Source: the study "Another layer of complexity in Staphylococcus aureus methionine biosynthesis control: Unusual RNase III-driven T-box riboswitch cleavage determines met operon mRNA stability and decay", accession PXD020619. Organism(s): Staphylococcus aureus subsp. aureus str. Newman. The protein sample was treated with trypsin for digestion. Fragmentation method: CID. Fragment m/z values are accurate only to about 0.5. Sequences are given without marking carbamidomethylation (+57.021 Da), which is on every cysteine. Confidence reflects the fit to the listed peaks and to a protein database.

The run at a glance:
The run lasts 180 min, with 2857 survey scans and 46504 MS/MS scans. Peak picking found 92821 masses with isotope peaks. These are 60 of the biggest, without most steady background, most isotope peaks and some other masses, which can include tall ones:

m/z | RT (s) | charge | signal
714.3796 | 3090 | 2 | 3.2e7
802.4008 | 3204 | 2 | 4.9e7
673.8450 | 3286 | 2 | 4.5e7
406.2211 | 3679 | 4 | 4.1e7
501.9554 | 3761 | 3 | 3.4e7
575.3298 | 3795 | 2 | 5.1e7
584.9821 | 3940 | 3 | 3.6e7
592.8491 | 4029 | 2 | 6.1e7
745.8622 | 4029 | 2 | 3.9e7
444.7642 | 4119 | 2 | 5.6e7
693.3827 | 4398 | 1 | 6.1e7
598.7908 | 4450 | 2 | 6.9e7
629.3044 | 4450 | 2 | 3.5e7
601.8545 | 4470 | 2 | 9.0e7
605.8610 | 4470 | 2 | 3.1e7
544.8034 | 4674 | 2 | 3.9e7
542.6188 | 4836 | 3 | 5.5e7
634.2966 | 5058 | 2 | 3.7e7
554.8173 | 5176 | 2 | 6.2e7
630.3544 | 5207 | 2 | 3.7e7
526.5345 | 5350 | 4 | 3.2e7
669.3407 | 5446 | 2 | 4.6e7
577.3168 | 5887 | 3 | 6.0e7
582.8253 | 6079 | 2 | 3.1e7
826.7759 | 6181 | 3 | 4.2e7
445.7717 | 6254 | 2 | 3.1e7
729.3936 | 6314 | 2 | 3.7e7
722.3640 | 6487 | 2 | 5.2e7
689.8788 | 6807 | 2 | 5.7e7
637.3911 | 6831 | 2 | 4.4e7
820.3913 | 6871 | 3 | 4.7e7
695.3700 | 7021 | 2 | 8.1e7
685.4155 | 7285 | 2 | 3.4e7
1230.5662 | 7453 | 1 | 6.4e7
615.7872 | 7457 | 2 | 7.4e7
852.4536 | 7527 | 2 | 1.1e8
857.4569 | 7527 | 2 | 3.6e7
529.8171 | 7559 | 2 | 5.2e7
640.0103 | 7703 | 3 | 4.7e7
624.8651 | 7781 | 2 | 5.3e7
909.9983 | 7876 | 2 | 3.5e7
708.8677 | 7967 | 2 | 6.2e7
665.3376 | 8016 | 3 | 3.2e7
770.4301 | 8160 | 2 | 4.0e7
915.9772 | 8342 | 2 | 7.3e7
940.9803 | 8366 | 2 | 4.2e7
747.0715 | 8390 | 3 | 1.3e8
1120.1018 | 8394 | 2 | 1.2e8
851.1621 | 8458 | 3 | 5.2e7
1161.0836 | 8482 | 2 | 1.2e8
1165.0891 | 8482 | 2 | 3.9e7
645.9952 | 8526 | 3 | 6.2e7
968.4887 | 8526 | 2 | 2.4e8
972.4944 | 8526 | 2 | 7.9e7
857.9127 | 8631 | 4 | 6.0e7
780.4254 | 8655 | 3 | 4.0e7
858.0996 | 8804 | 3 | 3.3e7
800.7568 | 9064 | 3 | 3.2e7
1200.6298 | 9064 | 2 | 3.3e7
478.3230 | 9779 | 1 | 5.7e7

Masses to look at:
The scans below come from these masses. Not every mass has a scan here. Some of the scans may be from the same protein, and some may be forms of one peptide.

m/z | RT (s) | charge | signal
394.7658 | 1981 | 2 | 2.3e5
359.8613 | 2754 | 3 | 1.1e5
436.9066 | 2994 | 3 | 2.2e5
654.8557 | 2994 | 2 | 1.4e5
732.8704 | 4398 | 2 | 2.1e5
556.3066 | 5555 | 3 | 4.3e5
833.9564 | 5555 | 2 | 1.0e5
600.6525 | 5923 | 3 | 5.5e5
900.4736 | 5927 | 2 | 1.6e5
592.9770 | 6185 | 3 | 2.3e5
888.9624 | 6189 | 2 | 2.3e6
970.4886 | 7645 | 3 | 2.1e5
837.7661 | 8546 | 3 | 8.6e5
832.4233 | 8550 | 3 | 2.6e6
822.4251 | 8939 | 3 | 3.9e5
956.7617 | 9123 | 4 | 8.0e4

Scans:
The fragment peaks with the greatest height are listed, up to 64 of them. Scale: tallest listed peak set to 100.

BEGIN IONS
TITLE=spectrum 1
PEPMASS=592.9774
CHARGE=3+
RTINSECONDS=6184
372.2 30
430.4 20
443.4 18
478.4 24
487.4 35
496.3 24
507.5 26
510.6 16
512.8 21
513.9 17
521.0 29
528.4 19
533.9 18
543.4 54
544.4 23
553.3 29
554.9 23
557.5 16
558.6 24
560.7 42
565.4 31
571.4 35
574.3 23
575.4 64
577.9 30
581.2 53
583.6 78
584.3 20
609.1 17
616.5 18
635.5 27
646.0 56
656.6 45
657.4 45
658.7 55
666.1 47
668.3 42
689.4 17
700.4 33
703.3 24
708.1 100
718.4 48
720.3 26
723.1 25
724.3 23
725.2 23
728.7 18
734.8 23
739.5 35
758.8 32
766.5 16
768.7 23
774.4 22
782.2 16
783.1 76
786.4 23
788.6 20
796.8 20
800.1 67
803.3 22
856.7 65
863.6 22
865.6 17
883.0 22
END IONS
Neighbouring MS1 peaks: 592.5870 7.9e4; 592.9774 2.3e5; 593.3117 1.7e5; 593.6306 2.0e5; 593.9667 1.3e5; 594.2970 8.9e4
Peak identities:
| m/z | ion |
|---|---|
| 372.2 | y3 |
| 487.4 | y4 |
| 496.3 | y8 2+ |
| 560.7 | y9 2+ |
| 646.0 | b11 2+ |
| 657.4 | b6 |
| 700.4 | y6 |
| 739.5 | y12 2+ |
| 783.1 | y13 2+ |
| 786.4 | b7 |
| 863.6 | y7 |
Interpretation: VLSPLFEQYNVDPQK - 99%

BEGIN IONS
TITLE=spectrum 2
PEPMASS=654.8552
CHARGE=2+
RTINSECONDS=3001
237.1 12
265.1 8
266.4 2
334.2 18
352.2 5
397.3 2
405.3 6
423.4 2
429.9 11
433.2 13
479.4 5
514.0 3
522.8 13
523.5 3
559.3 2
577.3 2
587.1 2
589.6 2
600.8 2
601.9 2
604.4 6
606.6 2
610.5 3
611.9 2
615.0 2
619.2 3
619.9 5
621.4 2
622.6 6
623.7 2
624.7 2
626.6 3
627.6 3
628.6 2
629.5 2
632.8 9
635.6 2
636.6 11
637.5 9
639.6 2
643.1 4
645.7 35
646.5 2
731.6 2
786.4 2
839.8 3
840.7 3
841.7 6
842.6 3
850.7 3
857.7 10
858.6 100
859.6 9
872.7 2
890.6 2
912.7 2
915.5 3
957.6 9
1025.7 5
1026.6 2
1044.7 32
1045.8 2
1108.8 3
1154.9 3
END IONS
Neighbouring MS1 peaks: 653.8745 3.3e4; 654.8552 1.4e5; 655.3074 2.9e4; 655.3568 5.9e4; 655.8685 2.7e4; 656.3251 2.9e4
Peak identities:
| m/z | ion |
|---|---|
| 237.1 | a2 |
| 265.1 | b2 |
| 334.2 | b3-H2O |
| 352.2 | b3 |
| 397.3 | y3 |
| 429.9 | y7 2+ |
| 433.2 | b4-H2O |
| 479.4 | y8 2+ |
| 522.8 | y9 2+ |
| 604.4 | y10 2+ |
| 645.7 | precursor-H2O 2+ |
| 840.7 | y7-H2O |
| 858.6 | y7 |
| 859.6 | y7 isotope |
| 912.7 | b8 |
| 957.6 | y8 |
| 1025.7 | b9 |
| 1044.7 | y9 |
| 1045.8 | y9 isotope |
Interpretation: TYSVPNHIIEK[Label:13C(6)15N(2)] - 99%

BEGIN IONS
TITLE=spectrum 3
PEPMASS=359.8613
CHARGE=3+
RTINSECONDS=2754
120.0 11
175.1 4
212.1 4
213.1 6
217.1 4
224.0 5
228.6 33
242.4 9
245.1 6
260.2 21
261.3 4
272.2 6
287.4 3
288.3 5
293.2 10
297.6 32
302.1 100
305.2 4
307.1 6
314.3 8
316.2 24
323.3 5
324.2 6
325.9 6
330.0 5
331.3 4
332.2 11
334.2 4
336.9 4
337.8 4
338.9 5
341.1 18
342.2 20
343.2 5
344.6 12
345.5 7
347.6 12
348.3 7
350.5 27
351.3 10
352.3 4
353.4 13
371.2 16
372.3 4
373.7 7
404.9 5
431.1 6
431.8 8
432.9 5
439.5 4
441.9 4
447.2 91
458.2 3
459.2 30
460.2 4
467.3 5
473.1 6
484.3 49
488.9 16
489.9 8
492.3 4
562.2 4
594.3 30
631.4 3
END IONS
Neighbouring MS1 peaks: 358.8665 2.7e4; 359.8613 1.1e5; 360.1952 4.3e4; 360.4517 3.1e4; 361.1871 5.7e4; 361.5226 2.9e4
Peak identities:
| m/z | ion |
|---|---|
| 120.0 | F immonium |
| 297.6 | y5 2+ |
| 316.2 | b5 2+ |
| 332.2 | y3 |
| 371.2 | b3 |
| 372.3 | b3 isotope |
| 373.7 | b6 2+ |
| 447.2 | y4 |
| 484.3 | b4 |
| 594.3 | y5 |
| 631.4 | b5 |
Interpretation: VRDLFDNAK - 99%

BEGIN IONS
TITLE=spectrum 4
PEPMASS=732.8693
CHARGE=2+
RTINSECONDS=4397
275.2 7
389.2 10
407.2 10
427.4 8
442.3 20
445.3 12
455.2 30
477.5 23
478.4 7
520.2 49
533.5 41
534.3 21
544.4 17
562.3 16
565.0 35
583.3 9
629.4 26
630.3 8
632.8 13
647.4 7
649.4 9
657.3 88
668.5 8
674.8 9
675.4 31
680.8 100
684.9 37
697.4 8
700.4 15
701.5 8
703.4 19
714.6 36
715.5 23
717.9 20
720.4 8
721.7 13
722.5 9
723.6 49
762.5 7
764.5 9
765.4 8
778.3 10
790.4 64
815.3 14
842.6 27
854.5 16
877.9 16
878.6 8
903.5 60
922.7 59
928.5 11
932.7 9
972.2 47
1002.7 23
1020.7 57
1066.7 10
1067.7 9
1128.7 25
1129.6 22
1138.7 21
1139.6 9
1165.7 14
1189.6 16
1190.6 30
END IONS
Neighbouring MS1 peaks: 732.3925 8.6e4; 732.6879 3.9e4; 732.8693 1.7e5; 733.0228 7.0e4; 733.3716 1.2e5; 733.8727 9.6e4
Peak identities: no ion series assigned
Interpretation: not identified

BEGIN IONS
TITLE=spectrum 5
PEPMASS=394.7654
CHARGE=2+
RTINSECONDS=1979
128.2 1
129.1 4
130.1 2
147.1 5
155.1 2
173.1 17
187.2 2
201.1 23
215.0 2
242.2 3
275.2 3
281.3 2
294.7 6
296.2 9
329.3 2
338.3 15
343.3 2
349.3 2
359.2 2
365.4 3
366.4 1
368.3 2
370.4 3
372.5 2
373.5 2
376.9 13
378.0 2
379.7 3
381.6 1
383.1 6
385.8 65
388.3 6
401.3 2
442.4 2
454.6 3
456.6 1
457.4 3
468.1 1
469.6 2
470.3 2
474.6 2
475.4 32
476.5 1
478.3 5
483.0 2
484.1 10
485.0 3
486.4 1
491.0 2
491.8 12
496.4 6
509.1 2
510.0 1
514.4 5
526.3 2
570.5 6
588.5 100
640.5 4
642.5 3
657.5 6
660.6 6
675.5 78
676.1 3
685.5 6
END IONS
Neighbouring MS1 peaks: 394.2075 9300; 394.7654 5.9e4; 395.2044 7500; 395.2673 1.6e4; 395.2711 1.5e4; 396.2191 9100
Peak identities:
| m/z | ion |
|---|---|
| 147.1 | y1 |
| 173.1 | a2 |
| 201.1 | b2 |
| 275.2 | y2 |
| 294.7 | y5 2+ |
| 296.2 | b3-H2O |
| 338.3 | y6 2+ |
| 385.8 | precursor-H2O 2+ |
| 388.3 | y3 |
| 401.3 | b4 |
| 457.4 | y4-H2O |
| 475.4 | y4 |
| 476.5 | y4 isotope |
| 496.4 | b5-H2O |
| 514.4 | b5 |
| 570.5 | y5-H2O |
| 588.5 | y5 |
| 642.5 | b6 |
| 657.5 | y6-H2O |
| 675.5 | y6 |
Interpretation: ISLSIKK - 99%

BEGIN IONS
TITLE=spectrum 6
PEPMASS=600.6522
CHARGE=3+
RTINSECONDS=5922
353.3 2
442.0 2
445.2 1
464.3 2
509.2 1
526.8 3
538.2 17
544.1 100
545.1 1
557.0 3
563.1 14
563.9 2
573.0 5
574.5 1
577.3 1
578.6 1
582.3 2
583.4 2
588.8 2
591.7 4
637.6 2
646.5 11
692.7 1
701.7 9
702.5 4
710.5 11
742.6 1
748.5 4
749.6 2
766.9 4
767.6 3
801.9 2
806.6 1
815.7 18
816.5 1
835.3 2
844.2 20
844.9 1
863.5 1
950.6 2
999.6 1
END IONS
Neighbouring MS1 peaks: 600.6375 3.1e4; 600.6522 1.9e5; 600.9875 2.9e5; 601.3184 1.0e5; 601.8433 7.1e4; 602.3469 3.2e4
Peak identities:
| m/z | ion |
|---|---|
| 526.8 | b10 2+ |
| 538.2 | y15-H2O 3+ |
| 544.1 | y15 3+ or y10 2+ |
| 563.1 | y16 3+ or y5 |
| 573.0 | y11 2+ |
| 637.6 | y12-H2O 2+ |
| 646.5 | y12 2+ |
| 701.7 | y13-H2O 2+ or y13-NH3 2+ |
| 710.5 | y13 2+ |
| 748.5 | y7 |
| 749.6 | y7 isotope |
| 766.9 | y14 2+ |
| 815.7 | y15 2+ |
| 844.2 | y16 2+ |
Interpretation: LGPLQFGHSN[Deamidated]GQVFLGK - 98%

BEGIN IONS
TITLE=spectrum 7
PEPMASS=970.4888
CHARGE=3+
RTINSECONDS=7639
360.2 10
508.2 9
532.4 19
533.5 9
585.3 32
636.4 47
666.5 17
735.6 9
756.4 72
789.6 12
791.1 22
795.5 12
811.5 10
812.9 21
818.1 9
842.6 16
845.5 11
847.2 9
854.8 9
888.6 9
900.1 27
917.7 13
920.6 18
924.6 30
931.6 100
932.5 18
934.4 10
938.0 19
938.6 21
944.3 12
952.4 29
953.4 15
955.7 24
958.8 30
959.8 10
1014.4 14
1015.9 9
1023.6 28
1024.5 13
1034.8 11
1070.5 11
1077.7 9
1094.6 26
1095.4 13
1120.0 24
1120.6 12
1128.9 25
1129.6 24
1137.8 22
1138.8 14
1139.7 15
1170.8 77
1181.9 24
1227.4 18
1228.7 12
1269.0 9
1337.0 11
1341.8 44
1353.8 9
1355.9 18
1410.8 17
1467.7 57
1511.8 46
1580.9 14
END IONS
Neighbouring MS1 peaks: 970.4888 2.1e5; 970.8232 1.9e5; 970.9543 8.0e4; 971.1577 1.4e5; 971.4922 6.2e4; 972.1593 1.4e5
Peak identities:
| m/z | ion |
|---|---|
| 636.4 | y5 |
| 735.6 | y6 |
| 789.6 | y13 2+ |
| 842.6 | b8 |
| 847.2 | y14 2+ |
| 920.6 | y15 2+ |
| 931.6 | y8 |
| 932.5 | y8 isotope |
| 955.7 | b9 |
| 1034.8 | y17 2+ |
| 1070.5 | b10 |
| 1094.6 | y9 |
| 1120.0 | y19 2+ |
| 1137.8 | b20 2+ |
| 1170.8 | y20 2+ |
| 1227.4 | y21 2+ |
| 1337.0 | y11 |
| 1341.8 | y23 2+ |
Interpretation: QVNDITGNIDFDKLNQYPVVPMNFK - 99%

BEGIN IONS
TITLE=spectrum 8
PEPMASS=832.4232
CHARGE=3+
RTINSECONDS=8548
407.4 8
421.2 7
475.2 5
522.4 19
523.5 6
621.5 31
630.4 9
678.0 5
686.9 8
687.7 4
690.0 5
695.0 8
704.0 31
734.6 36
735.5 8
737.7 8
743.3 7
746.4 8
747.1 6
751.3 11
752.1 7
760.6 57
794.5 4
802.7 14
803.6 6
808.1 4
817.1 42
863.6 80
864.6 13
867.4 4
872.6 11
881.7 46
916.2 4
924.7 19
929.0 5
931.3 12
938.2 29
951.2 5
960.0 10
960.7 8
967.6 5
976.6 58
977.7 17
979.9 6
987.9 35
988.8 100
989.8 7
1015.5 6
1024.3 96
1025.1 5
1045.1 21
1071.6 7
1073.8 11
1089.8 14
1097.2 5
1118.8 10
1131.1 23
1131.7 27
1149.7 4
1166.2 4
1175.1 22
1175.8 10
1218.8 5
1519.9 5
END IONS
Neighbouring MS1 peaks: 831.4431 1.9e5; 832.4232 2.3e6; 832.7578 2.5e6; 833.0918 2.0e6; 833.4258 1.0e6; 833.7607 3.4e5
Peak identities:
| m/z | ion |
|---|---|
| 407.4 | y3 |
| 522.4 | y4 |
| 523.5 | y4 isotope |
| 621.5 | y5 |
| 630.4 | b7-H2O or b12-H2O 2+ |
| 695.0 | b13-H2O 2+ |
| 704.0 | b13 2+ |
| 734.6 | y6 |
| 735.5 | y6 isotope |
| 760.6 | b14 2+ |
| 802.7 | y13 2+ |
| 808.1 | b15-H2O 2+ |
| 817.1 | b15 2+ |
| 863.6 | y7 |
| 864.6 | y7 isotope |
| 872.6 | b16-H2O 2+ |
| 881.7 | b16 2+ |
| 924.7 | y15 2+ |
| 929.0 | b17-H2O 2+ |
| 938.2 | b17 2+ |
| 951.2 | y16-H2O 2+ |
| 960.0 | y16 2+ |
| 976.6 | y8 |
| 977.7 | y8 isotope |
| 987.9 | b18 2+ |
| 988.8 | y17 2+ |
| 1024.3 | y18 2+ |
| 1045.1 | b19 2+ |
| 1073.8 | y19 2+ |
| 1089.8 | y9 |
| 1118.8 | b20 2+ |
| 1131.1 | y20 2+ |
| 1149.7 | b11 |
| 1175.1 | b21 2+ or y21 2+ |
| 1218.8 | y10 |
| 1519.9 | b14 |
Interpretation: FSDVAGADEEKQELIEIVDFLK - 99%

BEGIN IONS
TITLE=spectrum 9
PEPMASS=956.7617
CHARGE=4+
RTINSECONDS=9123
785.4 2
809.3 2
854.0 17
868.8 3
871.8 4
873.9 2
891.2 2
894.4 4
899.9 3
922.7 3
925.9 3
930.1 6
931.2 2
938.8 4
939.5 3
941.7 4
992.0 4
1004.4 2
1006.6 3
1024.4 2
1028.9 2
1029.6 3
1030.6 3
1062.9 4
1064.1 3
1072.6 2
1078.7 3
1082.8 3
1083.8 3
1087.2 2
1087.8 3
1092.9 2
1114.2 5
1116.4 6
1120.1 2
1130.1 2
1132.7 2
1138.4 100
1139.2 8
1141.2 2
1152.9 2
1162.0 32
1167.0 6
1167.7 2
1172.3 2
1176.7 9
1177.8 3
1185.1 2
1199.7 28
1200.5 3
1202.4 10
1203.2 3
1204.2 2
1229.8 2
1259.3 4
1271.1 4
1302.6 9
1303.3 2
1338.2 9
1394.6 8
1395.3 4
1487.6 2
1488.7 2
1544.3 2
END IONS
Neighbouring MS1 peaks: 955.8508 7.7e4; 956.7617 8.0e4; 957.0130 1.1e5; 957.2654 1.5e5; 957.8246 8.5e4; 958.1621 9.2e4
Peak identities:
| m/z | ion |
|---|---|
| 1138.4 | y32 3+ |
| 1162.0 | y33 3+ |
| 1199.7 | y34 3+ |
| 1202.4 | y22 2+ |
| 1302.6 | y24 2+ |
| 1338.2 | y25 2+ |
Interpretation: VEIAPEVLSVIASIATSEVEGITGHFAELKETNLEK - 90%

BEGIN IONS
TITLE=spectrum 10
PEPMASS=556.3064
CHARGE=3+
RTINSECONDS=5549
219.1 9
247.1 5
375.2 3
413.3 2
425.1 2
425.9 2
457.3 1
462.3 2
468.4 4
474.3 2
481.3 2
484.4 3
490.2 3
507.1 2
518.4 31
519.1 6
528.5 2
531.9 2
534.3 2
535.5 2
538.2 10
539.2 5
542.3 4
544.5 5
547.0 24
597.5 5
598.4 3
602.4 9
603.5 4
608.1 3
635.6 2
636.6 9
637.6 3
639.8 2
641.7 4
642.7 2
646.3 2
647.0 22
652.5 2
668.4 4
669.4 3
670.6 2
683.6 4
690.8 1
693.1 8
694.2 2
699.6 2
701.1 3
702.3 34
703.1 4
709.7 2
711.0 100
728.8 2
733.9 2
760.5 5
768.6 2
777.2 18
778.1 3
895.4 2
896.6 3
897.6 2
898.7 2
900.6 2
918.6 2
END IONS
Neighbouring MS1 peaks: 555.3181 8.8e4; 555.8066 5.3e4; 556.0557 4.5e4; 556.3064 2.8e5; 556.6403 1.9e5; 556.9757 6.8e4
Peak identities:
| m/z | ion |
|---|---|
| 219.1 | a2 |
| 247.1 | b2 |
| 375.2 | b3 |
| 490.2 | y8 2+ |
| 538.2 | y9-H2O 2+ or y9-NH3 2+ |
| 547.0 | y9 2+ |
| 602.4 | y5 |
| 647.0 | y11 2+ |
| 702.3 | y12-H2O 2+ or y12-NH3 2+ |
| 711.0 | y12 2+ |
| 760.5 | y13 2+ |
Interpretation: FVQSLLETFPVHNK[Label:13C(6)15N(2)] - 99%

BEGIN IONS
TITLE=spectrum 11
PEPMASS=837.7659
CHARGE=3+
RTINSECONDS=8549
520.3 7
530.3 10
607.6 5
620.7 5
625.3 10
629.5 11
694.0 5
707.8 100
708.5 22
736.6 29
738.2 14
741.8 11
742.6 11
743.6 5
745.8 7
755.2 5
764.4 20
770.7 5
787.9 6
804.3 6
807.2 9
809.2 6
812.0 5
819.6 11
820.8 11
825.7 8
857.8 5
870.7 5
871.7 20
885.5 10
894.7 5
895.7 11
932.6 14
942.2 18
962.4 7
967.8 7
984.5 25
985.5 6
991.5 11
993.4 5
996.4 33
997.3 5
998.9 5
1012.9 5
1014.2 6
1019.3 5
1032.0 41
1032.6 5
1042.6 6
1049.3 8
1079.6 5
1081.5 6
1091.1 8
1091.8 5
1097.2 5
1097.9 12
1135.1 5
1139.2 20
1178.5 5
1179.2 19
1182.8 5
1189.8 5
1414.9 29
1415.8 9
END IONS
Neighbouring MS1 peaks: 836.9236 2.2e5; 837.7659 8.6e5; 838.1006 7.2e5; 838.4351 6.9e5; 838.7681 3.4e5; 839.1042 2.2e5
Compared with scan 8, the neutral mass is about 16.03 Da heavier. Moved by the same mass, divided by the ion's charge: scan 8's y15 2+ to 932.6, y17 2+ to 996.4, y18 2+ to 1032.0, y20 2+ to 1139.2.
Peak identities:
| m/z | ion |
|---|---|
| 520.3 | b5 |
| 530.3 | y4 |
| 629.5 | y5 |
| 707.8 | b13 2+ |
| 742.6 | y6 |
| 743.6 | y6 isotope |
| 764.4 | b14 2+ |
| 871.7 | y7 |
| 885.5 | b16 2+ |
| 932.6 | y15 2+ |
| 942.2 | b17 2+ |
| 984.5 | y8 |
| 985.5 | y8 isotope |
| 991.5 | b18 2+ |
| 996.4 | y17 2+ |
| 1032.0 | y18 2+ |
| 1049.3 | b19 2+ |
| 1097.9 | y9 |
| 1139.2 | y20 2+ |
| 1179.2 | b21 2+ |
| 1182.8 | y21 2+ |
| 1414.9 | b13 |
| 1415.8 | b13 isotope |
Interpretation: FSDVAGADEEK[Label:13C(6)15N(2)]QELIEIVDFLK[Label:13C(6)15N(2)] - 99%

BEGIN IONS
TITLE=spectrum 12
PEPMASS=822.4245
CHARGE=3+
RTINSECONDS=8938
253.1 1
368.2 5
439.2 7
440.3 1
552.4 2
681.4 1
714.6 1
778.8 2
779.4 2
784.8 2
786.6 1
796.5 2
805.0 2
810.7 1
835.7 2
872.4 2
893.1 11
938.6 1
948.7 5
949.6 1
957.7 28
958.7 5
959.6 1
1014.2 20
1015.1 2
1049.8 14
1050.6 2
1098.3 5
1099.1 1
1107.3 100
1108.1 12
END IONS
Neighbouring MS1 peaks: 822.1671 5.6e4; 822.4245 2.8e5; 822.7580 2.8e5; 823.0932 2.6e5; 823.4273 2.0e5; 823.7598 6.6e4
Peak identities:
| m/z | ion |
|---|---|
| 368.2 | b3 |
| 439.2 | b4 |
| 440.3 | b4 isotope |
| 552.4 | b5 |
| 681.4 | b6 |
| 778.8 | y13 2+ |
| 835.7 | y14 2+ |
| 893.1 | y15 2+ |
| 948.7 | y16-H2O 2+ |
| 957.7 | y16 2+ |
| 1014.2 | y17 2+ |
| 1049.8 | y18 2+ |
| 1107.3 | y19 2+ |
Interpretation: [Delta:H(2)C(2)]-LIDALEDLEDVQNVFHNVDLK - 40%

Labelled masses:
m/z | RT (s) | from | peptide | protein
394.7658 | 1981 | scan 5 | ISLSIKK | Polyribonucleotide nucleotidyltransferase (A0A0H3K746)
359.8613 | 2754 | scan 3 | VRDLFDNAK | ftsH
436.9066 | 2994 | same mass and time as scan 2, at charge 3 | TYSVPNHIIEK[Label:13C(6)15N(2)] | NWMN_0638
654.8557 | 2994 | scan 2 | TYSVPNHIIEK[Label:13C(6)15N(2)] | NWMN_0638
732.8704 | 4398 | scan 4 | not assigned | -
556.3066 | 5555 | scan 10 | FVQSLLETFPVHNK[Label:13C(6)15N(2)] | Haloacid dehalogenase-like hydrolase (A0A0H3K6G3)
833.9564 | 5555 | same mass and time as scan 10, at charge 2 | FVQSLLETFPVHNK[Label:13C(6)15N(2)] | Haloacid dehalogenase-like hydrolase (A0A0H3K6G3)
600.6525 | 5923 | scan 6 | LGPLQFGHSN[Deamidated]GQVFLGK | ftsH
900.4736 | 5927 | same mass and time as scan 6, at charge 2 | LGPLQFGHSN[Deamidated]GQVFLGK | ftsH
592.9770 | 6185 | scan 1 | VLSPLFEQYNVDPQK | Haloacid dehalogenase-like hydrolase (A0A0H3K6G3)
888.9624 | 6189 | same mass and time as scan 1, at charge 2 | VLSPLFEQYNVDPQK | Haloacid dehalogenase-like hydrolase (A0A0H3K6G3)
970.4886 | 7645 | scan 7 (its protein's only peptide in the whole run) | QVNDITGNIDFDKLNQYPVVPMNFK | YpoC-like domain-containing protein (A0A0H3K8K3) (rests on one peptide)
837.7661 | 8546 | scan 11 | FSDVAGADEEK[Label:13C(6)15N(2)]QELIEIVDFLK[Label:13C(6)15N(2)] | ftsH
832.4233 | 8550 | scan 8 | FSDVAGADEEKQELIEIVDFLK | ftsH
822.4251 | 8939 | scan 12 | [Delta:H(2)C(2)]-LIDALEDLEDVQNVFHNVDLK (only a guess) | NWMN_0638, if the peptide is right
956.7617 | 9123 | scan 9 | VEIAPEVLSVIASIATSEVEGITGHFAELKETNLEK | Uncharacterized protein (A0A0H3KGP0)

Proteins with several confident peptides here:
- Scans 1 and 10: 2 peptides of Haloacid dehalogenase-like hydrolase (NWMN_0517, A0A0H3K6G3). These scans cover residues 26-39 and 160-174 of its 227 residues.
- Scans 3, 6, 8 and 11: 3 peptides of ATP-dependent zinc metalloprotease FtsH (ftsH, A0A0H3KEJ6). These scans cover residues 164-185, 246-254 and 524-540 of its 697 residues.